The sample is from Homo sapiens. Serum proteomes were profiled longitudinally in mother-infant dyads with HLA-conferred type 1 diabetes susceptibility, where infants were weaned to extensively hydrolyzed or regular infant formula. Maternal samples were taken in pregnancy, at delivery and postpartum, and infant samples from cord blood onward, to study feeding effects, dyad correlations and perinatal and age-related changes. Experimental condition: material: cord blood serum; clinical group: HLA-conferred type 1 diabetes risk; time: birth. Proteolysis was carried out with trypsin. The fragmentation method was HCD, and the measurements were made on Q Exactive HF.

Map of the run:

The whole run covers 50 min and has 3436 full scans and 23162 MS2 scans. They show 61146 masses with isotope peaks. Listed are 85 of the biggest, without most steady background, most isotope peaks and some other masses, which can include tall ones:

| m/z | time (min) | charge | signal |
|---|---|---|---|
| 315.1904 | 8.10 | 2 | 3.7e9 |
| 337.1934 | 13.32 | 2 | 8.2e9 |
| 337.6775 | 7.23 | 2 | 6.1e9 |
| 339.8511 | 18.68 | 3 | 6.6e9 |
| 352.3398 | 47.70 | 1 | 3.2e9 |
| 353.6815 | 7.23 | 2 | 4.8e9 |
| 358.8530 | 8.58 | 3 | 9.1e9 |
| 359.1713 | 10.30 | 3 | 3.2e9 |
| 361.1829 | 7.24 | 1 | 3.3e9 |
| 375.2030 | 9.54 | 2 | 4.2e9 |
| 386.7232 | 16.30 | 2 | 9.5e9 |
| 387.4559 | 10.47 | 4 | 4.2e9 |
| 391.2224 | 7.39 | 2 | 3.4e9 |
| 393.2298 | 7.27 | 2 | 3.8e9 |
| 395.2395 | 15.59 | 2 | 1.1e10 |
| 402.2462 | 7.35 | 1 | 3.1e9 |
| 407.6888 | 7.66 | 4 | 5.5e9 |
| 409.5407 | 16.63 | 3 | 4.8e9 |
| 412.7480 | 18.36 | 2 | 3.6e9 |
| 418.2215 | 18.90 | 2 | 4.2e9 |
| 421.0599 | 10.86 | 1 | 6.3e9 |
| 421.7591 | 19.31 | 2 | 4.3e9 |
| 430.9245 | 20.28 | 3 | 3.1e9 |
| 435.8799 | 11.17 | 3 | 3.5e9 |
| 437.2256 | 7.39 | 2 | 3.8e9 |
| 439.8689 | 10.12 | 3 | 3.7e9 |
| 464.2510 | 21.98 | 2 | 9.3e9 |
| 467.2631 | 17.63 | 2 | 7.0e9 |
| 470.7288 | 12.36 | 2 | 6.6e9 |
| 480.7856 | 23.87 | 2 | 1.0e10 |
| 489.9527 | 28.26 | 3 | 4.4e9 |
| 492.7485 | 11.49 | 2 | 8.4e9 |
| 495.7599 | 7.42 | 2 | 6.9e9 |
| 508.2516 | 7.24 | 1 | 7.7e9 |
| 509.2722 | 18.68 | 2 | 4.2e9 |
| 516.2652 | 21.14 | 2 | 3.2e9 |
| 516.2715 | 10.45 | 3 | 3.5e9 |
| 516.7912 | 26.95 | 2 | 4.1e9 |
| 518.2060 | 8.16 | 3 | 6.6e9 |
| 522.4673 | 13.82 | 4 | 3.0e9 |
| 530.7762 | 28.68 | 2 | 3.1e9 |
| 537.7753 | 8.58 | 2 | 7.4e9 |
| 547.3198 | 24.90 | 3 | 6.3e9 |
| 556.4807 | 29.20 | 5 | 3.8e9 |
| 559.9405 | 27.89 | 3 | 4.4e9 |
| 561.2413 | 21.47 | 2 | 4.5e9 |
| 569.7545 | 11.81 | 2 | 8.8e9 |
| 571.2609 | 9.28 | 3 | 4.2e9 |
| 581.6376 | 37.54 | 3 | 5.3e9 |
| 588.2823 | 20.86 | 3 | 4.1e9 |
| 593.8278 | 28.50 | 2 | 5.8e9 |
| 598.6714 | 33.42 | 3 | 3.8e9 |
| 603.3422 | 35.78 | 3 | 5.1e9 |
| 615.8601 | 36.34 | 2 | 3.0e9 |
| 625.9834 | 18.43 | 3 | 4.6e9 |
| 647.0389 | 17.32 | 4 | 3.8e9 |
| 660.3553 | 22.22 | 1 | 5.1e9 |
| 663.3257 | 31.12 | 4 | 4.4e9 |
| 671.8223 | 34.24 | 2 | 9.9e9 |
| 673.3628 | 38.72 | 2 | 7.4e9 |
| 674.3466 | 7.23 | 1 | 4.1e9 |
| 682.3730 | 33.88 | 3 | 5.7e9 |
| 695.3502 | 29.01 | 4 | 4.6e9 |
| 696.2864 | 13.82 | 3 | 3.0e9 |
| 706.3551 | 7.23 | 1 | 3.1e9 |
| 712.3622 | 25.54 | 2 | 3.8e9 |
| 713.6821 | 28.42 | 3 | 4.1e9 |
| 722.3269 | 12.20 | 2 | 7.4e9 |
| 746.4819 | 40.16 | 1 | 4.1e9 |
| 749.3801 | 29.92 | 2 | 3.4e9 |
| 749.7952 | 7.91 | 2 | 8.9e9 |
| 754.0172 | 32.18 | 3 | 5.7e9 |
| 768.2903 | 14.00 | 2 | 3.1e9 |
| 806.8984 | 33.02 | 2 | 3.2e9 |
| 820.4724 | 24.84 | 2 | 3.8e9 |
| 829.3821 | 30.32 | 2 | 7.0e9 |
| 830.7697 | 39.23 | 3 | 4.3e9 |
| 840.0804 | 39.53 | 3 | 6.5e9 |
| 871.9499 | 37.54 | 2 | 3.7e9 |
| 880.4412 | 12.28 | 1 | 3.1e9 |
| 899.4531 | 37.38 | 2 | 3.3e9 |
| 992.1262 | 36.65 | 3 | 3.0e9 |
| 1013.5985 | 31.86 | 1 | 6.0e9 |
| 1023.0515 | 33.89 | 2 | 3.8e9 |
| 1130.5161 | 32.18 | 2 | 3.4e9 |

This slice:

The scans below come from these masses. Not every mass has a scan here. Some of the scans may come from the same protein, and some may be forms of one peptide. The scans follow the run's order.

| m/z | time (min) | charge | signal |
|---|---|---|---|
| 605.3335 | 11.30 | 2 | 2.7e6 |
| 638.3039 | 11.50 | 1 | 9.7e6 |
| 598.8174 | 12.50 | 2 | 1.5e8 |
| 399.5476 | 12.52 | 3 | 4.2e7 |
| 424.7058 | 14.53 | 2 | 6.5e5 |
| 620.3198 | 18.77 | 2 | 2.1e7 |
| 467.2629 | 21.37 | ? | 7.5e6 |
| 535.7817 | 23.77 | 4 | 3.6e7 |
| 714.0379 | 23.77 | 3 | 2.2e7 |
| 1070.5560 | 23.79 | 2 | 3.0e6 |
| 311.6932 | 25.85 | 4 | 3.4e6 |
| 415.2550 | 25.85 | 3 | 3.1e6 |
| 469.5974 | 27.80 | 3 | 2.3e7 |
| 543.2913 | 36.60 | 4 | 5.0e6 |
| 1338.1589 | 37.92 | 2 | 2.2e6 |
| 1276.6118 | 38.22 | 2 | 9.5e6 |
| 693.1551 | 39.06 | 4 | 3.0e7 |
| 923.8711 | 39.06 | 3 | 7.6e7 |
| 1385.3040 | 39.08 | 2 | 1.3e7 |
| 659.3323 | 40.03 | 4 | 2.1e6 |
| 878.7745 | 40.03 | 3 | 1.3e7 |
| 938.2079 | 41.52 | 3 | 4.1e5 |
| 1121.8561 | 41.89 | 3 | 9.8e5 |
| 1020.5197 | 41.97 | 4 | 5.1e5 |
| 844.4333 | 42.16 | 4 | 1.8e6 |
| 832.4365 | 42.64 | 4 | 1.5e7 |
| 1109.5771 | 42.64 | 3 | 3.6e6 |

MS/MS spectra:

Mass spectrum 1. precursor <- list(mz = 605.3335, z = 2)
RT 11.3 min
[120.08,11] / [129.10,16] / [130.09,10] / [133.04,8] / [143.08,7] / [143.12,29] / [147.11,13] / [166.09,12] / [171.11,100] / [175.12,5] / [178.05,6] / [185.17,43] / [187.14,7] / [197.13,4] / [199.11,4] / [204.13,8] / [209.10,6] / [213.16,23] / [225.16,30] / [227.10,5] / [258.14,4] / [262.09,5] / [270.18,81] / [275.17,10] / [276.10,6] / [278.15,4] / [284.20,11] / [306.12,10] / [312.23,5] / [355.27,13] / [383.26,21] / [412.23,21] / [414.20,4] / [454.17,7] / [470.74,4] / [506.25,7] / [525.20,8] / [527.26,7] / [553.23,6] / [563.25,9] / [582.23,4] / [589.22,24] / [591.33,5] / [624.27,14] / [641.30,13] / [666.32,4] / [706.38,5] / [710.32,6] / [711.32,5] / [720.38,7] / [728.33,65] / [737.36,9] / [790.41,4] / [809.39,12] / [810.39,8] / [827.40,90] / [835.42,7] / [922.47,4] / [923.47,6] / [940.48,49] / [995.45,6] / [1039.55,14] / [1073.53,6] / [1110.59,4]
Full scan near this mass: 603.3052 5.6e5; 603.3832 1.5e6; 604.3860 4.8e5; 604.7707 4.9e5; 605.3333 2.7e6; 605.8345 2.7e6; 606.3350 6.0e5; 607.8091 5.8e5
First choice: VAVIVSNDHAGK
Est. probability: 0.99
From: IgGFc-binding protein (FCGBP, Q9Y6R7)
Matched peaks: 129.10 -> y_1-H2O; 130.09 -> y_1-NH3; 143.12 -> a_2; 147.11 -> y_1; 171.11 -> b_2; 185.17 -> int VI-CO; 204.13 -> y_2; 209.10 -> int HA; 213.16 -> int VI; 258.14 -> y_3-NH3; 270.18 -> b_3; 275.17 -> y_3; 284.20 -> int AVI; 312.23 -> int VIV; 355.27 -> a_4; 383.26 -> b_4; 412.23 -> y_4; 414.20 -> y_8^2; 454.17 -> int SNDH; 470.74 -> y_9^2; 527.26 -> y_5; 624.27 -> y_6-NH3; 641.30 -> y_6; 710.32 -> y_7-H2O; 728.33 -> y_7; 809.39 -> y_8-H2O; 827.40 -> y_8; 922.47 -> y_9-H2O; 940.48 -> y_9; 1039.55 -> y_10; 1110.59 -> y_11

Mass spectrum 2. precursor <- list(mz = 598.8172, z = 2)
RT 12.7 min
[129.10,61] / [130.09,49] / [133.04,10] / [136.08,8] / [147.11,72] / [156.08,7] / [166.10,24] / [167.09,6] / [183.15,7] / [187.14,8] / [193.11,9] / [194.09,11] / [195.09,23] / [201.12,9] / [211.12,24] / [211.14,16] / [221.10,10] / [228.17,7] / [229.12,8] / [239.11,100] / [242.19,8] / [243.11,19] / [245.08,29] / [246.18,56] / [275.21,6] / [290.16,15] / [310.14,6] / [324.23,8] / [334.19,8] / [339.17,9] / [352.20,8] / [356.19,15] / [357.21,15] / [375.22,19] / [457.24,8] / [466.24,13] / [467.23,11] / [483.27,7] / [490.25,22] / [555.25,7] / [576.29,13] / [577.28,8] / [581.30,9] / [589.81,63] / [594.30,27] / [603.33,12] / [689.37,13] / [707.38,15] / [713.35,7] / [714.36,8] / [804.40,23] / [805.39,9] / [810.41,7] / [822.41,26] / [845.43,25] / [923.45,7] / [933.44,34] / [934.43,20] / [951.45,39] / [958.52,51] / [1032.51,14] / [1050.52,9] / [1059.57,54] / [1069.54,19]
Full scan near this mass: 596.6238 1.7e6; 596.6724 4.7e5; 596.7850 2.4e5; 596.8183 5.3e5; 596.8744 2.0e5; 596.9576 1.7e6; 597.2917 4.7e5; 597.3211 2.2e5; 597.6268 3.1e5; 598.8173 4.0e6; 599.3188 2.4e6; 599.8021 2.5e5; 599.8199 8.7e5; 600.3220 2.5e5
First choice: HTLNQIDEVK
Est. probability: 0.99
From: Alpha-2-HS-glycoprotein (AHSG, P02765)
Matched peaks: 129.10 -> y_1-H2O; 130.09 -> y_1-NH3; 147.11 -> y_1; 201.12 -> int ID-CO; 211.12 -> a_2; 221.10 -> b_2-H2O; 228.17 -> y_2-H2O; 229.12 -> int ID; 239.11 -> b_2; 243.11 -> int NQ; 245.08 -> int DE; 246.18 -> y_2; 334.19 -> b_3-H2O; 352.20 -> b_3; 356.19 -> int LNQ; 357.21 -> y_3-H2O; 375.22 -> y_3; 457.24 -> int TLNQ; 466.24 -> b_4; 467.23 -> b_8-H2O^2; 490.25 -> y_4; 576.29 -> b_5-H2O; 589.81 -> precursor-H2O^2; 594.30 -> b_5; 603.33 -> y_5; 689.37 -> b_6-H2O; 707.38 -> b_6; 714.36 -> y_6-NH3; 804.40 -> b_7-H2O; 805.39 -> b_7-NH3; 822.41 -> b_7; 845.43 -> y_7; 923.45 -> a_8; 933.44 -> b_8-H2O; 934.43 -> b_8-NH3; 951.45 -> b_8; 958.52 -> y_8; 1032.51 -> b_9-H2O; 1050.52 -> b_9; 1059.57 -> y_9

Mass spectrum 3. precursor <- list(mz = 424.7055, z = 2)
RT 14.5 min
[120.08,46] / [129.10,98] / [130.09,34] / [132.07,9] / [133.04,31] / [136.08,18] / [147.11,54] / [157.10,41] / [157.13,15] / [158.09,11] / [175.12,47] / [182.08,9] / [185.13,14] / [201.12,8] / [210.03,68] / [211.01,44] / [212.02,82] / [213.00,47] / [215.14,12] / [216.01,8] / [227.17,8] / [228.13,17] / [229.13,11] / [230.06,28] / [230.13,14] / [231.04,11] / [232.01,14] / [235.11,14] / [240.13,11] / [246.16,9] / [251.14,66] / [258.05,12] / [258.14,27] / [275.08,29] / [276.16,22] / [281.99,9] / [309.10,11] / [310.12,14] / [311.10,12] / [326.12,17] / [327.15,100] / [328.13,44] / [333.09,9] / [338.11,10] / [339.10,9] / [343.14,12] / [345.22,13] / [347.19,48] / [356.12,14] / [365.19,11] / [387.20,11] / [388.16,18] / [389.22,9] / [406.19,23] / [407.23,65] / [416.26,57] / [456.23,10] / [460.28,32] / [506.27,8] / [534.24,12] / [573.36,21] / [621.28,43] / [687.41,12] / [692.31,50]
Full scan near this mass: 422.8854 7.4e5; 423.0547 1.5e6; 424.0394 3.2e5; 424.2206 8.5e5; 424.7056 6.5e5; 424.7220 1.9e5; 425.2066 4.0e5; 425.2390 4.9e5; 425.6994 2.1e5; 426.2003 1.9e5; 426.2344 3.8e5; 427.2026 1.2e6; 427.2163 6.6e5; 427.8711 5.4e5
First choice: [Carbamyl]-LASQAC[Carbamidomethyl]R
Est. probability: 0.85
Alternative assignments: another sequence or form (0.15)
From: Coagulation factor XII (F12, P00748)
Matched peaks: 129.10 -> a_1; 133.04 -> imm C(cam); 157.10 -> b_1; 158.09 -> y_1-NH3; 175.12 -> y_1; 228.13 -> b_2; 406.19 -> y_3; 534.24 -> y_4; 621.28 -> y_5; 692.31 -> y_6

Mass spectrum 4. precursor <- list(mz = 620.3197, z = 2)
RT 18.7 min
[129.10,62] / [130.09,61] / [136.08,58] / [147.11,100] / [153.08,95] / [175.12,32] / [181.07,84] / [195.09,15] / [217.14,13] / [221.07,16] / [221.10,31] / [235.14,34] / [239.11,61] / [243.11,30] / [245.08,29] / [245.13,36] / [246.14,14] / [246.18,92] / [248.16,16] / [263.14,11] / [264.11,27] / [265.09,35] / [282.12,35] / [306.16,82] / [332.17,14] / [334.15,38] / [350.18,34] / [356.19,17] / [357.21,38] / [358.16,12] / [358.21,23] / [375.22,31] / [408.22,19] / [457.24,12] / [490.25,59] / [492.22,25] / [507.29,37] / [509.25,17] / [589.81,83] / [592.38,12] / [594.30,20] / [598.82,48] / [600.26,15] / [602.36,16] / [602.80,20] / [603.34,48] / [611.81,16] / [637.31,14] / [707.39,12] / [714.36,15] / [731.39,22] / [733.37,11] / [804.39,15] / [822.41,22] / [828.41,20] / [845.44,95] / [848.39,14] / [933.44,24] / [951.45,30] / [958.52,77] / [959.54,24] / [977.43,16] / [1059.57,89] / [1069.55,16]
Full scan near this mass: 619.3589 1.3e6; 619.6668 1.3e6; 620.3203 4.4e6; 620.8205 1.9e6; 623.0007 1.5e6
Relative to scan 2, the neutral mass is about 43.01 Da heavier. Recurring here: that scan's y_1, y_2, y_3, y_4, y_5, y_7, y_8 and y_9. Shifted by that mass: scan 2's b_2 to 282.12, b_4 to 509.25, b_5 to 637.31.
First choice: [Carbamyl]-HTLNQIDEVK
Est. probability: 0.90
From: Alpha-2-HS-glycoprotein (AHSG, P02765)
Matched peaks: 129.10 -> y_1-H2O; 130.09 -> y_1-NH3; 147.11 -> y_1; 153.08 -> a_1; 181.07 -> b_1; 243.11 -> int NQ; 245.08 -> int DE; 246.18 -> y_2; 264.11 -> b_2-H2O; 282.12 -> b_2; 356.19 -> int LNQ; 357.21 -> y_3-H2O; 358.16 -> int IDE; 375.22 -> y_3; 457.24 -> int TLNQ; 490.25 -> y_4; 492.22 -> b_4-NH3; 509.25 -> b_4; 603.34 -> y_5; 611.81 -> precursor-NH3^2; 637.31 -> b_5; 714.36 -> y_6-NH3; 731.39 -> y_6; 733.37 -> b_6-NH3; 828.41 -> y_7-NH3; 845.44 -> y_7; 848.39 -> b_7-NH3; 958.52 -> y_8; 977.43 -> b_8-NH3; 1059.57 -> y_9

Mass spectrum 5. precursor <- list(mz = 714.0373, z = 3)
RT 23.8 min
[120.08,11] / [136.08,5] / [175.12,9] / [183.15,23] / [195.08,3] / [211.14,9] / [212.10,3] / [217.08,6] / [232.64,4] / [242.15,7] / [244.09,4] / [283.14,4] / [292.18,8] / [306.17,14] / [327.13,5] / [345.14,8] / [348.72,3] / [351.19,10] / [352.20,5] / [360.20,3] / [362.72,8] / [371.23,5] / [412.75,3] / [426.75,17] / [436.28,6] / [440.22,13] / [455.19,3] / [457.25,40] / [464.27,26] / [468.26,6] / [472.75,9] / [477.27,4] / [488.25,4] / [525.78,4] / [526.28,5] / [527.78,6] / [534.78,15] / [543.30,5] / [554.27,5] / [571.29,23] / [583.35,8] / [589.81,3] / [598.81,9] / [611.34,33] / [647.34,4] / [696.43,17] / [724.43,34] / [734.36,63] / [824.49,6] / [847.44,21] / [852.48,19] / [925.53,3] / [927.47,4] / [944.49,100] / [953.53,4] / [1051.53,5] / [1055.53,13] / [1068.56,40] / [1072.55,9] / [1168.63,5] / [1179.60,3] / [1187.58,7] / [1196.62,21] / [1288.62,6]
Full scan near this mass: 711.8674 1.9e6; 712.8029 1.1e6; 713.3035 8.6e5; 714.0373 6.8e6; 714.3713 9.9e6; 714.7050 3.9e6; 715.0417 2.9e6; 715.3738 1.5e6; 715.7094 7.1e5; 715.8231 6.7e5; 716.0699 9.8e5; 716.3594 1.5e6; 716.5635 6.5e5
First choice: RGHLFLQTDQPIYNPGQR
Est. probability: 0.99
From: Complement C4-B (C4B, P0C0L5) (or a close relative)
Matched peaks: 120.08 -> imm F; 136.08 -> imm Y; 175.12 -> y_1; 183.15 -> int PI-CO; 211.14 -> int PI; 212.10 -> int NP; 217.08 -> int TD; 232.64 -> b_4^2; 242.15 -> int LQ; 244.09 -> int DQ; 283.14 -> int PGQ; 306.17 -> b_5^2; 327.13 -> int QTD-H2O; 345.14 -> int QTD; 351.19 -> b_3; 360.20 -> y_3; 362.72 -> b_6^2; 426.75 -> b_7^2; 436.28 -> a_4; 440.22 -> y_4-NH3; 457.25 -> y_4; 464.27 -> b_4; 468.26 -> b_8-H2O^2; 472.75 -> y_8^2; 477.27 -> b_8^2; 488.25 -> int PIYN; 525.78 -> b_9-H2O^2; 534.78 -> b_9^2; 554.27 -> y_5-NH3; 571.29 -> y_5; 583.35 -> a_5; 589.81 -> b_10-H2O^2; 598.81 -> b_10^2; 611.34 -> b_5; 647.34 -> b_11^2; 696.43 -> a_6; 724.43 -> b_6; 734.36 -> y_6; 824.49 -> a_7; 847.44 -> y_7; 852.48 -> b_7; 925.53 -> a_8; 927.47 -> y_8-NH3; 944.49 -> y_8; 953.53 -> b_8; 1051.53 -> b_9-NH3; 1055.53 -> y_9-NH3; 1068.56 -> b_9; 1072.55 -> y_9; 1168.63 -> a_10; 1179.60 -> b_10-NH3; 1187.58 -> y_10; 1196.62 -> b_10; 1288.62 -> y_11

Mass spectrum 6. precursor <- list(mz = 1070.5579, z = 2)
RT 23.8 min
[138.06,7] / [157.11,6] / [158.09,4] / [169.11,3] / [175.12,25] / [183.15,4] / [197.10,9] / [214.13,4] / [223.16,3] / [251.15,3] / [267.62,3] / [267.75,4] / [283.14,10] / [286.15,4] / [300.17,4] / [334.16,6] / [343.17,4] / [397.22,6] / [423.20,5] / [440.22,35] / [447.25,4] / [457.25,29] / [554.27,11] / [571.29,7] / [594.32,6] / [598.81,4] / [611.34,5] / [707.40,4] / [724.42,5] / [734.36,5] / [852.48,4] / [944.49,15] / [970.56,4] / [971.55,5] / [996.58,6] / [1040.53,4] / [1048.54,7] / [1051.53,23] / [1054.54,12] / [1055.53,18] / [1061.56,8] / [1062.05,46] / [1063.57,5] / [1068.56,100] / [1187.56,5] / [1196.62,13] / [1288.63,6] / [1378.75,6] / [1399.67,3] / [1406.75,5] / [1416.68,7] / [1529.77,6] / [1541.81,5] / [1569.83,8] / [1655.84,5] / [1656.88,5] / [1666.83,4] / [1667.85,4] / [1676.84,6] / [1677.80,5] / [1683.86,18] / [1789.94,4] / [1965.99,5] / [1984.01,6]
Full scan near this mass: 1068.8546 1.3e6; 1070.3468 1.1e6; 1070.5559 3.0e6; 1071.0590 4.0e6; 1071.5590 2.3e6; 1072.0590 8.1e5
Same neutral mass as scan 5, in a different charge state and at about the same time. The peaks in common include scan 5's b_10, b_10^2, y_1, y_4, y_5, y_6, y_8 and y_11.
First choice: RGHLFLQTDQPIYNPGQR
Est. probability: 0.99
From: Complement C4-B (C4B, P0C0L5) (or a close relative)
Matched peaks: 157.11 -> y_1-H2O; 158.09 -> y_1-NH3; 175.12 -> y_1; 197.10 -> b_2-NH3; 214.13 -> b_2; 223.16 -> int HL-CO; 251.15 -> int HL; 283.14 -> int PGQ; 286.15 -> y_2-NH3; 334.16 -> b_3-NH3; 343.17 -> y_3-NH3; 440.22 -> y_4-NH3; 447.25 -> b_4-NH3; 457.25 -> y_4; 554.27 -> y_5-NH3; 571.29 -> y_5; 594.32 -> b_5-NH3; 598.81 -> b_10^2; 611.34 -> b_5; 707.40 -> b_6-NH3; 724.42 -> b_6; 734.36 -> y_6; 852.48 -> b_7; 944.49 -> y_8; 1051.53 -> b_9-NH3; 1055.53 -> y_9-NH3; 1062.05 -> precursor-NH3^2; 1068.56 -> b_9; 1196.62 -> b_10; 1288.63 -> y_11; 1399.67 -> y_12-NH3; 1406.75 -> b_12; 1416.68 -> y_12; 1529.77 -> y_13; 1569.83 -> b_13; 1666.83 -> b_14-NH3; 1676.84 -> y_14; 1683.86 -> b_14; 1789.94 -> y_15; 1965.99 -> b_17; 1984.01 -> y_17

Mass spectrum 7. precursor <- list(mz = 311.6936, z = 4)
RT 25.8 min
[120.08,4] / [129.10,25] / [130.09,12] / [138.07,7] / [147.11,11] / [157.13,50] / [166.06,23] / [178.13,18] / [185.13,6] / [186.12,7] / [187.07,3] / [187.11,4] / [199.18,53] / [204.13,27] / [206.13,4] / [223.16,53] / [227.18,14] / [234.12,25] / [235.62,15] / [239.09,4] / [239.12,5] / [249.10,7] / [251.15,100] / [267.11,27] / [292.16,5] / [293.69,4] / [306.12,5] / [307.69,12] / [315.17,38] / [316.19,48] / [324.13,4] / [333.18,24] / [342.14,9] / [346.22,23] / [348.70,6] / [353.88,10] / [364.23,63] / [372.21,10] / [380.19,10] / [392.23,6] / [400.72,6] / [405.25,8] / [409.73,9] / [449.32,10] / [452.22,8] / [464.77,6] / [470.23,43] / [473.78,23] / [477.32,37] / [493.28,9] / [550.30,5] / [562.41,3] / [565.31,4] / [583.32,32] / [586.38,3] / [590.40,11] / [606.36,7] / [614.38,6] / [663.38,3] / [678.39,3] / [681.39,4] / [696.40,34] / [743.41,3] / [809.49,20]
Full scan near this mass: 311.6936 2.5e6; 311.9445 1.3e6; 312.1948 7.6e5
First choice: ALLHLLLHEGK
Est. probability: 0.99
From: Complement C4-B (C4B, P0C0L5) (or a close relative)
Matched peaks: 129.10 -> y_1-H2O; 130.09 -> y_1-NH3; 147.11 -> y_1; 157.13 -> a_2; 185.13 -> b_2; 186.12 -> y_2-H2O; 187.07 -> int EG; 187.11 -> y_2-NH3; 199.18 -> int LL-CO; 204.13 -> y_2; 223.16 -> int LH-CO; 227.18 -> int LL; 235.62 -> y_4^2; 249.10 -> int HE-H2O; 251.15 -> int LH; 267.11 -> int HE; 292.16 -> y_5^2; 306.12 -> int HEG-H2O; 315.17 -> y_3-H2O; 316.19 -> y_8^3; 324.13 -> int HEG; 333.18 -> y_3; 348.70 -> y_6^2; 353.88 -> y_9^3; 364.23 -> int LLH; 380.19 -> int LHE; 405.25 -> y_7^2; 452.22 -> y_4-H2O; 464.77 -> y_8-H2O^2; 470.23 -> y_4; 473.78 -> y_8^2; 477.32 -> int LLHL; 493.28 -> int LLHE; 565.31 -> y_5-H2O; 583.32 -> y_5; 678.39 -> y_6-H2O; 696.40 -> y_6; 809.49 -> y_7

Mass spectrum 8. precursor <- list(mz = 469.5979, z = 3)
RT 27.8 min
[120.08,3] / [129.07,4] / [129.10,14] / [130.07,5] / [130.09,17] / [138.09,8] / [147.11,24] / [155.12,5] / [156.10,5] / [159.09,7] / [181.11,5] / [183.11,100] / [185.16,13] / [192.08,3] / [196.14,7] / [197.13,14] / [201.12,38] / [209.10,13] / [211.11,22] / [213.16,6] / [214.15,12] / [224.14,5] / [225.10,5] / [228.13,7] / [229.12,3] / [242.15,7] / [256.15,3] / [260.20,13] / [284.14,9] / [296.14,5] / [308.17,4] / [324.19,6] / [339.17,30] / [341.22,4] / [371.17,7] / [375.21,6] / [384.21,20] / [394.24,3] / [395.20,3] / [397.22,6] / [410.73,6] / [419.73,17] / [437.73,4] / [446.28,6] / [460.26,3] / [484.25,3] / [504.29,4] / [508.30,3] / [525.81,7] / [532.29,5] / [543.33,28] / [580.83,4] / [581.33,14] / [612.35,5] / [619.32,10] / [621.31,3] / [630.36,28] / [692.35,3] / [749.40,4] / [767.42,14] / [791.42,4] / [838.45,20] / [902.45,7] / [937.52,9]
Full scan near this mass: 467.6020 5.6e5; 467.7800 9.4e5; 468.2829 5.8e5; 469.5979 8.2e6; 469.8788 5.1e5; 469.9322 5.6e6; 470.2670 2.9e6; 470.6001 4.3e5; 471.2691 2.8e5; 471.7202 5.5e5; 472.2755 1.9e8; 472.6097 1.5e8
First choice: EVQLVAHSPWLK
Est. probability: 0.99
From: Complement C4-B (C4B, P0C0L5) (or a close relative)
Matched peaks: 129.10 -> y_1-H2O; 130.09 -> y_1-NH3; 147.11 -> y_1; 159.09 -> imm W; 181.11 -> int AH-CO; 185.16 -> int LV-CO; 201.12 -> a_2; 209.10 -> int AH; 211.11 -> b_2-H2O; 213.16 -> int LV; 214.15 -> int QL-CO; 225.10 -> int HS; 228.13 -> int VQ; 229.12 -> b_2; 242.15 -> int QL; 256.15 -> int PW-CO; 260.20 -> y_2; 284.14 -> int PW; 296.14 -> int AHS; 308.17 -> int VAH; 339.17 -> b_3-H2O; 341.22 -> int VQL; 371.17 -> int SPW; 375.21 -> y_6-H2O^2; 384.21 -> y_6^2; 395.20 -> int VAHS; 397.22 -> int PWL; 410.73 -> y_7-H2O^2; 419.73 -> y_7^2; 446.28 -> y_3; 460.26 -> y_8-H2O^2; 484.25 -> int SPWL; 525.81 -> y_9^2; 543.33 -> y_4; 580.83 -> y_10-H2O^2; 581.33 -> y_10-NH3^2; 612.35 -> y_5-H2O; 630.36 -> y_5; 749.40 -> y_6-H2O; 767.42 -> y_6; 838.45 -> y_7; 937.52 -> y_8

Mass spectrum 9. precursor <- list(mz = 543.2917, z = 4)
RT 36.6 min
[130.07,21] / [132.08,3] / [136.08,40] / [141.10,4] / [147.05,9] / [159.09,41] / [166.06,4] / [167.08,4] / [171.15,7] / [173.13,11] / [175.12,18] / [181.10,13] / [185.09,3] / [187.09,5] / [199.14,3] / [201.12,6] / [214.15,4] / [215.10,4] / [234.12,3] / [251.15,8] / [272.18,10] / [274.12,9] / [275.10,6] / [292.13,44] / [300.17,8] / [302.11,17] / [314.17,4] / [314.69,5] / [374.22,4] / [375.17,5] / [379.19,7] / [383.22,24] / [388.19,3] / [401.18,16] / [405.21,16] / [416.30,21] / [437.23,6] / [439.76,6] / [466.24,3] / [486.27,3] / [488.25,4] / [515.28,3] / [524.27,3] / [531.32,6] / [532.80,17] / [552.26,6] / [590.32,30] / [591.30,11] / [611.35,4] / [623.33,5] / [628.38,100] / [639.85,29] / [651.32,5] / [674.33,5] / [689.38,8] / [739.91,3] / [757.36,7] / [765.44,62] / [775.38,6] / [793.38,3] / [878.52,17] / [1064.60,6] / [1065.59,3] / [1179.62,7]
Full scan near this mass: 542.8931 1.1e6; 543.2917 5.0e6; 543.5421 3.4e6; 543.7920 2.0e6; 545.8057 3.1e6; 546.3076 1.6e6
First choice: YQIWTTVVDWIHPDLKR
Est. probability: 0.99
From: Complement factor I (CFI, P05156)
Matched peaks: 136.08 -> imm Y; 159.09 -> imm W; 171.15 -> int VV-CO; 173.13 -> int TV-CO; 175.12 -> y_1; 199.14 -> int VV; 201.12 -> int TV; 215.10 -> int VD; 251.15 -> int IH; 272.18 -> int IW-CO; 274.12 -> b_2-H2O; 275.10 -> b_2-NH3; 292.13 -> b_2; 300.17 -> int IW; 302.11 -> int DW; 314.17 -> int VVD; 314.69 -> y_5^2; 374.22 -> y_6-H2O^2; 383.22 -> y_6^2; 401.18 -> int VDW; 405.21 -> b_3; 416.30 -> y_3; 437.23 -> int WIH; 439.76 -> y_7^2; 488.25 -> int WTTV; 531.32 -> y_4; 532.80 -> y_8^2; 552.26 -> int DWIH; 590.32 -> y_9^2; 611.35 -> y_5-NH3; 628.38 -> y_5; 639.85 -> y_10^2; 674.33 -> b_5-H2O; 689.38 -> y_11^2; 739.91 -> y_12^2; 765.44 -> y_6; 775.38 -> b_6-H2O; 793.38 -> b_6; 878.52 -> y_7; 1064.60 -> y_8; 1179.62 -> y_9

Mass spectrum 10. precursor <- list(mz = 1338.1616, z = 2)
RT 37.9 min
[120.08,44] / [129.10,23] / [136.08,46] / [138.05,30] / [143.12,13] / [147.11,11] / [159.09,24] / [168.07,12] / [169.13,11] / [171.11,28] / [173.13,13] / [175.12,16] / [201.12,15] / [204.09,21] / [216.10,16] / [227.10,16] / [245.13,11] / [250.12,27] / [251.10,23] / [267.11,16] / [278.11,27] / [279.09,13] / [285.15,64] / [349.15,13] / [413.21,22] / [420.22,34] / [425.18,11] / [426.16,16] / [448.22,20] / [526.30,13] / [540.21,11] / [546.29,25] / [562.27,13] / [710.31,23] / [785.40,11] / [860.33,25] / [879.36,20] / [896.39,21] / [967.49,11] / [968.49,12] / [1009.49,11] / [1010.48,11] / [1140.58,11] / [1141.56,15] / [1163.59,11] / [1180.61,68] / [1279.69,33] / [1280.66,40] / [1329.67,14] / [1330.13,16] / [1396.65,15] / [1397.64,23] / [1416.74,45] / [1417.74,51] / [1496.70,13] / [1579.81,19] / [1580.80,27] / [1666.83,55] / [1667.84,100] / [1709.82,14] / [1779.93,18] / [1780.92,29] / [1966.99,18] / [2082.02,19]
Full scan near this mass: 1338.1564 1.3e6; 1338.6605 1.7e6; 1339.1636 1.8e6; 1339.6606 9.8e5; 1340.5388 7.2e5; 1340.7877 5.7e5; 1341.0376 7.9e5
First choice: VANYFDWISYHVGRPFISQYNV
Est. probability: 0.99
From: Complement factor I (CFI, P05156)
Matched peaks: 120.08 -> imm F; 136.08 -> imm Y; 143.12 -> a_2; 159.09 -> imm W; 171.11 -> b_2; 173.13 -> int IS-CO; 201.12 -> int IS; 216.10 -> int SQ; 245.13 -> int PF; 250.12 -> int NY-CO; 251.10 -> int SY; 278.11 -> int NY; 285.15 -> b_3; 349.15 -> int ANY; 420.22 -> a_4; 425.18 -> int NYF; 448.22 -> b_4; 540.21 -> int NYFD; 710.31 -> b_6; 879.36 -> b_7-NH3; 896.39 -> b_7; 967.49 -> y_8; 968.49 -> y_8 isotope; 1009.49 -> b_8; 1163.59 -> y_10-NH3; 1180.61 -> y_10; 1279.69 -> y_11; 1329.67 -> precursor-NH3^2; 1396.65 -> b_11; 1397.64 -> b_11 isotope; 1416.74 -> y_12; 1417.74 -> y_12 isotope; 1579.81 -> y_13; 1666.83 -> y_14; 1667.84 -> y_14 isotope; 1779.93 -> y_15; 1780.92 -> y_15 isotope
Further peaks fit a co-eluting peptide: RMPC[Carbamidomethyl]AEDYLSVVLNQLC[Carbamidomethyl]VLHEK (2+, m/z 1337.66): 147.11 -> y_1; 413.21 -> y_3; 526.30 -> y_4; 785.40 -> y_6; 1140.58 -> y_9

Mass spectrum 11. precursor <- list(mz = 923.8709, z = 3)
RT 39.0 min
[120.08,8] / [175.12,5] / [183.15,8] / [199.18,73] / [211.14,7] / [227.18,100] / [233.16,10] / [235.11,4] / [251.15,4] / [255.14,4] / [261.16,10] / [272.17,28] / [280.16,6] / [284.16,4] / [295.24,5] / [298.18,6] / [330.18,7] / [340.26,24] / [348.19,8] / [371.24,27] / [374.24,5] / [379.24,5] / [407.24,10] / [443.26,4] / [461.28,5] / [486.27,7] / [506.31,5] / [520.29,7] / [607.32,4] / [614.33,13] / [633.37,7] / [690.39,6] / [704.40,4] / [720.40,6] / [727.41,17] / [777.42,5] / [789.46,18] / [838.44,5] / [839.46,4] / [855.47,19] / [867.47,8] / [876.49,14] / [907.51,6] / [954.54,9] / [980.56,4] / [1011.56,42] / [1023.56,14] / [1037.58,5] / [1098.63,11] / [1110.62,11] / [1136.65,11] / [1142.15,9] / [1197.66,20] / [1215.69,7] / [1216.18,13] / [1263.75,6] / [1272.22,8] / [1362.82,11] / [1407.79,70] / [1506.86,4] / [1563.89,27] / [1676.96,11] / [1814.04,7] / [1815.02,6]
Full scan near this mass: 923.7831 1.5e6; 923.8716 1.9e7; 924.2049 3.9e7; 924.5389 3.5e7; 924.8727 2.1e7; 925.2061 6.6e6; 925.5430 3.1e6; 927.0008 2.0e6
First choice: LLLFSPSVVHLGVPLSVGVQLQDVPR
Est. probability: 0.99
From: Complement C4-B (C4B, P0C0L5) (or a close relative)
Matched peaks: 120.08 -> imm F; 175.12 -> y_1; 183.15 -> int PL-CO; 199.18 -> a_2; 211.14 -> int PL; 227.18 -> b_2; 233.16 -> int LF-CO; 235.11 -> int FS; 251.15 -> int HL; 255.14 -> y_2-NH3; 261.16 -> int LF; 272.17 -> y_2; 280.16 -> int PLS-H2O; 284.16 -> int PSV; 298.18 -> int PLS; 330.18 -> int LFS-H2O; 340.26 -> b_3; 348.19 -> int LFS; 371.24 -> y_3; 374.24 -> int LLF; 407.24 -> int VHLG; 461.28 -> int LLFS; 486.27 -> y_4; 520.29 -> int PSVVH; 614.33 -> y_5; 633.37 -> int PSVVHL; 704.40 -> y_13^2; 727.41 -> y_6; 838.44 -> y_7-NH3; 855.47 -> y_7; 907.51 -> y_17^2; 954.54 -> y_8; 1011.56 -> y_9; 1098.63 -> y_21^2; 1110.62 -> y_10; 1142.15 -> y_22^2; 1197.66 -> y_11; 1263.75 -> b_12; 1272.22 -> y_24^2; 1362.82 -> b_13; 1407.79 -> y_13; 1506.86 -> y_14; 1563.89 -> y_15; 1676.96 -> y_16

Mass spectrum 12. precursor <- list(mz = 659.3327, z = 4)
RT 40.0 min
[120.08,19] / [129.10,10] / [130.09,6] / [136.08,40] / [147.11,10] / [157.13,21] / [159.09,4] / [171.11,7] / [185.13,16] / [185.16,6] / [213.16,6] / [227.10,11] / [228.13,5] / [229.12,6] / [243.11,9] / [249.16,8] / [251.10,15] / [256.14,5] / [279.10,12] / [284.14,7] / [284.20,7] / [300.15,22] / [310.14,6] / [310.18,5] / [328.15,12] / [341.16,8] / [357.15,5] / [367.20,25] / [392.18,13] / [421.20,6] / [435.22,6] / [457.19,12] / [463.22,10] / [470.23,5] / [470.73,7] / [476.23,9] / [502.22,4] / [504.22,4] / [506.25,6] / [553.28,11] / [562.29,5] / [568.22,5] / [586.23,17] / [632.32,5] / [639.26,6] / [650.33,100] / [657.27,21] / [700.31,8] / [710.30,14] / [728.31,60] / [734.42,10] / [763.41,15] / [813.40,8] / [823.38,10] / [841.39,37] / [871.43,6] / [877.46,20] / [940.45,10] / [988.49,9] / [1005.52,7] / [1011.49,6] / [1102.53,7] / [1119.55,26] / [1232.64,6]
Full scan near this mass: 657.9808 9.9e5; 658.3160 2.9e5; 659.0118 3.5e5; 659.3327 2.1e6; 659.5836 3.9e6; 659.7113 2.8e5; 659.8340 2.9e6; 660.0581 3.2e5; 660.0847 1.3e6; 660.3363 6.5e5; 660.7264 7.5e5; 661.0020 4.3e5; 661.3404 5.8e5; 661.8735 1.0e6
First choice: PETEEAALVAIDYINQNLPWGYK
Est. probability: 0.99
From: Alpha-2-HS-glycoprotein (AHSG, P02765)
Matched peaks: 129.10 -> y_1-H2O; 130.09 -> y_1-NH3; 136.08 -> imm Y; 147.11 -> y_1; 157.13 -> int AL-CO; 159.09 -> imm W; 171.11 -> int VA; 185.13 -> int AL; 185.16 -> int LV-CO; 213.16 -> int LV; 227.10 -> b_2; 228.13 -> int IN; 229.12 -> int ID; 243.11 -> int NQ; 251.10 -> int DY-CO; 256.14 -> int PW-CO; 279.10 -> int DY; 284.14 -> int PW; 284.20 -> int ALV; 300.15 -> a_3; 310.14 -> b_3-H2O; 310.18 -> y_2; 328.15 -> b_3; 341.16 -> int PWG; 357.15 -> int NQN; 367.20 -> y_3; 392.18 -> int IDY; 457.19 -> b_4; 463.22 -> int AIDY; 470.23 -> int INQN; 504.22 -> int PWGY; 553.28 -> y_4; 568.22 -> b_5-H2O; 586.23 -> b_5; 639.26 -> b_6-H2O; 650.33 -> y_5; 657.27 -> b_6; 700.31 -> a_7; 710.30 -> b_7-H2O; 728.31 -> b_7; 763.41 -> y_6; 813.40 -> a_8; 823.38 -> b_8-H2O; 841.39 -> b_8; 877.46 -> y_7; 940.45 -> b_9; 988.49 -> y_8-NH3; 1005.52 -> y_8; 1011.49 -> b_10; 1102.53 -> y_9-NH3; 1119.55 -> y_9; 1232.64 -> y_10

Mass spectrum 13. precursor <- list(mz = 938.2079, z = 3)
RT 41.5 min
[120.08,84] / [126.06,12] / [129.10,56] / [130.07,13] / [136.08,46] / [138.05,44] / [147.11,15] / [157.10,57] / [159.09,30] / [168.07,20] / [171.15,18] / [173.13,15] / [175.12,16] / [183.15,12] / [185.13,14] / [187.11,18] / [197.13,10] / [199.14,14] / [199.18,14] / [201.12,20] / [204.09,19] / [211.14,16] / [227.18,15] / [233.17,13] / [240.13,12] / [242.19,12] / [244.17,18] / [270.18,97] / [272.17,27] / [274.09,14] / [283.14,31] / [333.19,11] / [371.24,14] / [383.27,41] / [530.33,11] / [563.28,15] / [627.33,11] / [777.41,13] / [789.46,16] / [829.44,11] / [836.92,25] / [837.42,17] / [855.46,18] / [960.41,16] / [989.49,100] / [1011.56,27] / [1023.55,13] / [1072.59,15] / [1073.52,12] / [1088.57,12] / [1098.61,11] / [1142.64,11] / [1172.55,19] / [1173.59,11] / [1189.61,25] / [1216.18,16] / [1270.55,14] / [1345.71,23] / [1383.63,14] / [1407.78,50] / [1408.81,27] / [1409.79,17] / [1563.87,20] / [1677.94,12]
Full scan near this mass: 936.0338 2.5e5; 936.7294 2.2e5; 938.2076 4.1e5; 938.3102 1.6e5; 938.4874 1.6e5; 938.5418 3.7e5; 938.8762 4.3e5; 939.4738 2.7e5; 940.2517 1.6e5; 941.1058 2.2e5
First choice: [Carbamyl]-LLLFSPSVVHLGVPLSVGVQLQDVPR
Est. probability: 0.40
Alternative assignments: another sequence or form (0.60)
From: Complement C4-B (C4B, P0C0L5) (or a close relative), if the peptide is right
Matched peaks: 120.08 -> imm F; 129.10 -> a_1; 157.10 -> b_1; 175.12 -> y_1; 242.19 -> a_2; 270.18 -> b_2; 272.17 -> y_2; 371.24 -> y_3; 383.27 -> b_3; 530.33 -> b_4; 855.46 -> y_7; 1011.56 -> y_9; 1098.61 -> y_21^2; 1407.78 -> y_13; 1563.87 -> y_15

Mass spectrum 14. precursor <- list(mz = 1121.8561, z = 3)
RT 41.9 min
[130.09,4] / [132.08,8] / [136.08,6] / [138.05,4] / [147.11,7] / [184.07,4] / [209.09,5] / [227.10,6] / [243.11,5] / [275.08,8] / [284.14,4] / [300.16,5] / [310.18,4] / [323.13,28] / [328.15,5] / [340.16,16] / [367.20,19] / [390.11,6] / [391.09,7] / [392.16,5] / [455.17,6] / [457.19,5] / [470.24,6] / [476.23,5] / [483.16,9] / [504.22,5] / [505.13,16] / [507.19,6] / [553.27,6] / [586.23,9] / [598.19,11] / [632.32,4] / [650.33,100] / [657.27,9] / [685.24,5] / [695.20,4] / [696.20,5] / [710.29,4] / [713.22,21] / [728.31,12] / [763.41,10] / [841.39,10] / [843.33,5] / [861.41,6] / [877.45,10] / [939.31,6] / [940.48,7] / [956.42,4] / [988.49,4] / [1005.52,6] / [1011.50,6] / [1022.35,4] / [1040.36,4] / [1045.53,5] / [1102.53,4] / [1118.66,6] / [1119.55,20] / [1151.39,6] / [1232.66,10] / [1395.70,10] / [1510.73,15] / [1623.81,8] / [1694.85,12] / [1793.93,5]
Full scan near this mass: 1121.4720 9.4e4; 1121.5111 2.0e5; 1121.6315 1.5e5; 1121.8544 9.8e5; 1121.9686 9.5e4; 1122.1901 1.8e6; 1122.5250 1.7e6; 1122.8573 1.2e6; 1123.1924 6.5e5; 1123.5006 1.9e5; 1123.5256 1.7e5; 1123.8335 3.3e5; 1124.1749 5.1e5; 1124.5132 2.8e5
Compared with scan 12, the neutral mass is about 729.24 Da heavier. Shared peaks include that scan's y_2, y_3, y_4, y_5, y_6, y_7, y_8 and y_9.
First choice: QPNC[Carbamidomethyl]DDPETEEAALVAIDYINQNLPWGYK
Est. probability: 0.99
From: Alpha-2-HS-glycoprotein (AHSG, P02765)
Matched peaks: 130.09 -> y_1-NH3; 136.08 -> imm Y; 147.11 -> y_1; 209.09 -> b_2-NH3; 227.10 -> int PE; 243.11 -> int NQ; 275.08 -> int NC[Carbamidomethyl]; 284.14 -> int PW; 300.16 -> int AID; 310.18 -> y_2; 323.13 -> b_3-NH3; 328.15 -> int PET; 340.16 -> b_3; 367.20 -> y_3; 390.11 -> int NC[Carbamidomethyl]D; 391.09 -> int C[Carbamidomethyl]DD; 457.19 -> int PETE; 470.24 -> int INQN; 483.16 -> b_4-NH3; 504.22 -> int PWGY; 505.13 -> int NC[Carbamidomethyl]DD; 553.27 -> y_4; 586.23 -> int PETEE; 598.19 -> b_5-NH3; 650.33 -> y_5; 657.27 -> int PETEEA; 713.22 -> b_6-NH3; 763.41 -> y_6; 877.45 -> y_7; 939.31 -> b_8-NH3; 988.49 -> y_8-NH3; 1005.52 -> y_8; 1040.36 -> b_9-NH3; 1102.53 -> y_9-NH3; 1119.55 -> y_9; 1395.70 -> y_11; 1510.73 -> y_12; 1623.81 -> y_13; 1694.85 -> y_14; 1793.93 -> y_15

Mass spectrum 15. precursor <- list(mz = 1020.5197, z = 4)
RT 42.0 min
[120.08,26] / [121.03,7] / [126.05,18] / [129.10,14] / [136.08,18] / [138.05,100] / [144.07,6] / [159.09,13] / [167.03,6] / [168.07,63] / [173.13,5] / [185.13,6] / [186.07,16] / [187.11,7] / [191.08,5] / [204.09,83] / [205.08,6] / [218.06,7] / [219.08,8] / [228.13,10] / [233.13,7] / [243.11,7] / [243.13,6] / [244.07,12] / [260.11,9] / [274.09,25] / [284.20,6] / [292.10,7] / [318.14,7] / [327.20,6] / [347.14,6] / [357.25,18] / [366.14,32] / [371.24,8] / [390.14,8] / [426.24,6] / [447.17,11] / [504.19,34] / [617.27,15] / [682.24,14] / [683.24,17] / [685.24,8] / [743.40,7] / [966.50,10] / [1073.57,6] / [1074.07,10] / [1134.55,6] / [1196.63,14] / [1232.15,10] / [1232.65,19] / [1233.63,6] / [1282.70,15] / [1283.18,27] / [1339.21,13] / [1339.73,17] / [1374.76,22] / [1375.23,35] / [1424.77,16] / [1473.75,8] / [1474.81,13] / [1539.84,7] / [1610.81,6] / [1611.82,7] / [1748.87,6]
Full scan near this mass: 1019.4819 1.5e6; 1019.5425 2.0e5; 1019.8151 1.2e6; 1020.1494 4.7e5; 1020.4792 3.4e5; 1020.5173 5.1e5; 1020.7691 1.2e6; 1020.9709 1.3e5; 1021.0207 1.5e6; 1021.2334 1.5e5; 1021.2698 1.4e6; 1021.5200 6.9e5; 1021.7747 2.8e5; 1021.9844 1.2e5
First choice: [Carbamyl]-SMQGGLVGNDETVALTAFVTIALHHGLAVFQDEGAEPLK
Est. probability: 0.40
Alternative assignments: another sequence or form (0.60)
From: Complement C4-B (C4B, P0C0L5) (or a close relative), if the peptide is right
Matched peaks: 120.08 -> imm F; 129.10 -> y_1-H2O; 228.13 -> int GGL; 243.11 -> int QGG; 244.07 -> b_2-H2O; 284.20 -> int VAL; 327.20 -> int GGLV; 357.25 -> y_3; 390.14 -> b_3; 447.17 -> b_4; 504.19 -> b_5; 617.27 -> b_6; 743.40 -> y_7; 966.50 -> y_18^2; 1073.57 -> y_20^2; 1074.07 -> y_20^2 isotope; 1196.63 -> y_22^2; 1232.15 -> y_23^2; 1232.65 -> y_23^2 isotope; 1282.70 -> y_24^2; 1339.21 -> y_25^2; 1374.76 -> y_26^2; 1473.75 -> y_14; 1474.81 -> y_28^2; 1610.81 -> y_15; 1611.82 -> y_15 isotope

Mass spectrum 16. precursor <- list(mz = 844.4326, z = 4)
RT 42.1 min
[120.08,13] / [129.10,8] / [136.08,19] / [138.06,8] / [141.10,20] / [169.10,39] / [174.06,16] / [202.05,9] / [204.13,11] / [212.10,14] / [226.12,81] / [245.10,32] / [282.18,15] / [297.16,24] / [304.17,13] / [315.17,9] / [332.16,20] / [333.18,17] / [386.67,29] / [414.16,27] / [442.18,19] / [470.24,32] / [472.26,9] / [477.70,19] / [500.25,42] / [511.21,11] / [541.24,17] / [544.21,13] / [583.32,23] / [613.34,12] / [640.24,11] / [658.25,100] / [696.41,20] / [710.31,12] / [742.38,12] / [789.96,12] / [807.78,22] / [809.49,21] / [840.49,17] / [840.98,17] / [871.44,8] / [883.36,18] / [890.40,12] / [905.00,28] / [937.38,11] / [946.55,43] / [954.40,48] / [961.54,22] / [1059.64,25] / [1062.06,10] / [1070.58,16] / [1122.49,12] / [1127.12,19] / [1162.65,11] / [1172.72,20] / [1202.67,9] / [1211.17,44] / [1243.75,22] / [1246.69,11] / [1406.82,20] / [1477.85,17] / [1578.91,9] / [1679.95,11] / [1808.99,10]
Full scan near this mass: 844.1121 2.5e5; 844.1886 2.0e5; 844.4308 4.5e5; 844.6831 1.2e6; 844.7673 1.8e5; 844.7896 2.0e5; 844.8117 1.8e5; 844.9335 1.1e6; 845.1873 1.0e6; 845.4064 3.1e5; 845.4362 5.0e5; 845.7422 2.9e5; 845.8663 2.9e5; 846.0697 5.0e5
Compared with scan 7, this peptide measures about 2130.96 Da heavier. Shared peaks include scan 7's y_2, y_3, y_4, y_5, y_6 and y_7.
First choice: NPSDPM[Oxidation]PQAPALW[Dioxidation]IETTAYALLHLLLHEGK
Est. probability: 0.80
Alternative assignments: PNSDPM[Oxidation]PQAPALW[Dioxidation]IETTAYALLHLLLHEGK (0.05); another sequence or form (0.15)
The order of two neighbouring residues is in doubt.
From: Complement C4-B (C4B, P0C0L5) (or a close relative), if the peptide is right
Matched peaks, taking the likeliest candidate: 129.10 -> y_1-H2O; 136.08 -> imm Y; 141.10 -> int AP-CO; 169.10 -> int AP; 204.13 -> y_2; 212.10 -> b_2; 226.12 -> int PQ; 245.10 -> int PM[Oxidation]; 282.18 -> int PAL; 297.16 -> int PQA; 304.17 -> int LW[Dioxidation]-CO; 315.17 -> y_3-H2O; 332.16 -> int LW[Dioxidation]; 333.18 -> y_3; 414.16 -> b_4; 470.24 -> y_4; 500.25 -> int PALW[Dioxidation]; 511.21 -> b_5; 541.24 -> int PM[Oxidation]PQA; 544.21 -> int PSDPM[Oxidation]; 583.32 -> y_5; 613.34 -> int PALW[Dioxidation]I; 640.24 -> b_6-H2O; 658.25 -> b_6; 696.41 -> y_6; 742.38 -> int PALW[Dioxidation]IE; 789.96 -> y_14^2; 807.78 -> y_21^3; 809.49 -> y_7; 840.49 -> y_15^2; 883.36 -> b_8; 890.40 -> b_9-CH4SO; 905.00 -> y_16^2; 937.38 -> b_9-NH3; 946.55 -> y_8; 954.40 -> b_9; 961.54 -> y_17^2; 1059.64 -> y_9; 1062.06 -> y_18-NH3^2; 1070.58 -> y_18^2; 1122.49 -> b_11; 1127.12 -> y_19^2; 1162.65 -> y_20^2; 1172.72 -> y_10; 1211.17 -> y_21^2; 1243.75 -> y_11; 1246.69 -> y_22^2; 1406.82 -> y_12; 1477.85 -> y_13; 1578.91 -> y_14; 1679.95 -> y_15; 1808.99 -> y_16

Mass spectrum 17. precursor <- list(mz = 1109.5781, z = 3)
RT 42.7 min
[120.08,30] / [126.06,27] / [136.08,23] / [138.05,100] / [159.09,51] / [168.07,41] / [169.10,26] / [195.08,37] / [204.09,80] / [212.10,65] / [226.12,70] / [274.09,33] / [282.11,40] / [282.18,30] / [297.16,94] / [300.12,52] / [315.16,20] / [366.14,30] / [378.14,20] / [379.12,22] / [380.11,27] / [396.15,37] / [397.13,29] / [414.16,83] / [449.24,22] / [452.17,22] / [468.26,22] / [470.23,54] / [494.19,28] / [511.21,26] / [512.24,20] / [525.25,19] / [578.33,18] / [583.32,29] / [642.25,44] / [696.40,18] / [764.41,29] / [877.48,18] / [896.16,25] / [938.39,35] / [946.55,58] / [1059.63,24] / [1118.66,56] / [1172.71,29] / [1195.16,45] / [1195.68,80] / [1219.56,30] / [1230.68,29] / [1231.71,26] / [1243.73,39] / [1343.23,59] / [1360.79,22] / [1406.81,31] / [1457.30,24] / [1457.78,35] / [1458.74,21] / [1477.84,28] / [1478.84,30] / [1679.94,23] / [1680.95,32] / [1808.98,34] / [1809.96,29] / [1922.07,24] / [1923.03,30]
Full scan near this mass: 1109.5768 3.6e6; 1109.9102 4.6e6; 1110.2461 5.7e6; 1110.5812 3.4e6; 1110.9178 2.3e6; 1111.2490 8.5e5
Against scan 7, this peptide measures about 2082.97 Da heavier. Shared peaks include that scan's y_4, y_5 and y_6.
First choice: NPSDPMPQAPALWIETTAYALLHLLLHEGK
Est. probability: 0.99
From: Complement C4-B (C4B, P0C0L5) (or a close relative)
Matched peaks: 136.08 -> imm Y; 159.09 -> imm W; 169.10 -> int AP; 195.08 -> b_2-NH3; 212.10 -> b_2; 226.12 -> int PQ; 282.11 -> b_3-NH3; 282.18 -> int PAL; 297.16 -> int PQA; 300.12 -> int PSD; 315.16 -> y_3-H2O; 396.15 -> b_4-H2O; 397.13 -> b_4-NH3; 414.16 -> b_4; 468.26 -> int PALW; 470.23 -> y_4; 494.19 -> b_5-NH3; 511.21 -> b_5; 525.25 -> int PMPQA; 578.33 -> int PQAPAL; 583.32 -> y_5; 642.25 -> b_6; 696.40 -> y_6; 938.39 -> b_9; 946.55 -> y_8; 1059.63 -> y_9; 1172.71 -> y_10; 1195.16 -> y_21^2; 1219.56 -> b_12; 1230.68 -> y_22^2; 1243.73 -> y_11; 1343.23 -> y_24^2; 1406.81 -> y_12; 1457.30 -> y_26^2; 1477.84 -> y_13; 1478.84 -> y_13 isotope; 1679.94 -> y_15; 1680.95 -> y_15 isotope; 1808.98 -> y_16; 1922.07 -> y_17

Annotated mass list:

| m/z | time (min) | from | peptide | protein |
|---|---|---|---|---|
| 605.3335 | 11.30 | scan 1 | VAVIVSNDHAGK | FCGBP |
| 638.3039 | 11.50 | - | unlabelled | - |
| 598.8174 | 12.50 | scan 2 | HTLNQIDEVK | AHSG |
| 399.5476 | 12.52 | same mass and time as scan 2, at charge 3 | HTLNQIDEVK | AHSG |
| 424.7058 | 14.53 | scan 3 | [Carbamyl]-LASQAC[Carbamidomethyl]R | F12 |
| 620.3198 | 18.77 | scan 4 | [Carbamyl]-HTLNQIDEVK | AHSG |
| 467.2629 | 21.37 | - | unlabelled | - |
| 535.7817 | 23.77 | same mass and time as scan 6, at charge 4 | RGHLFLQTDQPIYNPGQR | C4B (or a close relative) |
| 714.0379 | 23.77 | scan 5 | RGHLFLQTDQPIYNPGQR | C4B (or a close relative) |
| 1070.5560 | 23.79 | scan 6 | RGHLFLQTDQPIYNPGQR | C4B (or a close relative) |
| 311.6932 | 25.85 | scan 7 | ALLHLLLHEGK | C4B (or a close relative) |
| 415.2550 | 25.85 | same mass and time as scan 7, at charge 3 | ALLHLLLHEGK | C4B (or a close relative) |
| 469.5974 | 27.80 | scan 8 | EVQLVAHSPWLK | C4B (or a close relative) |
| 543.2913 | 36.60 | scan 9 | YQIWTTVVDWIHPDLKR | CFI |
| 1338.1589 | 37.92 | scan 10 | VANYFDWISYHVGRPFISQYNV | CFI |
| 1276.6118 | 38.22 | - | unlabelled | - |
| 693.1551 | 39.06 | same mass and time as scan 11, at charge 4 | LLLFSPSVVHLGVPLSVGVQLQDVPR | C4B (or a close relative) |
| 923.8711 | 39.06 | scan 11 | LLLFSPSVVHLGVPLSVGVQLQDVPR | C4B (or a close relative) |
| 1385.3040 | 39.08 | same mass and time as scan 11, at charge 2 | LLLFSPSVVHLGVPLSVGVQLQDVPR | C4B (or a close relative) |
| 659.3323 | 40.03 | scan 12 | PETEEAALVAIDYINQNLPWGYK | AHSG |
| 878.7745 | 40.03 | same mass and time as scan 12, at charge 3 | PETEEAALVAIDYINQNLPWGYK | AHSG |
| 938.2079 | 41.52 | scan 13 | [Carbamyl]-LLLFSPSVVHLGVPLSVGVQLQDVPR (only a guess) | C4B (or a close relative), if the peptide is right |
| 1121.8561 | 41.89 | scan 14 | QPNC[Carbamidomethyl]DDPETEEAALVAIDYINQNLPWGYK | AHSG |
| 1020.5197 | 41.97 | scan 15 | [Carbamyl]-SMQGGLVGNDETVALTAFVTIALHHGLAVFQDEGAEPLK (only a guess) | C4B (or a close relative), if the peptide is right |
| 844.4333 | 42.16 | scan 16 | NPSDPM[Oxidation]PQAPALW[Dioxidation]IETTAYALLHLLLHEGK (uncertain) | C4B (or a close relative), if the peptide is right |
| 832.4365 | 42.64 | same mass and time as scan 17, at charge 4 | NPSDPMPQAPALWIETTAYALLHLLLHEGK | C4B (or a close relative) |
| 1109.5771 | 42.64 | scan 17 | NPSDPMPQAPALWIETTAYALLHLLLHEGK | C4B (or a close relative) |

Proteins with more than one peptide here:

- Scans 2, 4, 12 and 14: 3 peptides of Alpha-2-HS-glycoprotein (AHSG, P02765). These scans cover residues 29-67 of its 367 residues.
- Scans 5, 6, 7, 8, 11 and 17: 5 peptides of Complement C4-B (C4B, P0C0L5). These scans cover residues 23-48, 107-118, 138-155 and 1249-1278 of its 1744 residues. Each could also come from a close relative. Scans 13, 15 and 16 may belong here too.
- Scans 9 and 10: 2 peptides of Complement factor I (CFI, P05156). These scans cover residues 390-406 and 562-583 of its 583 residues.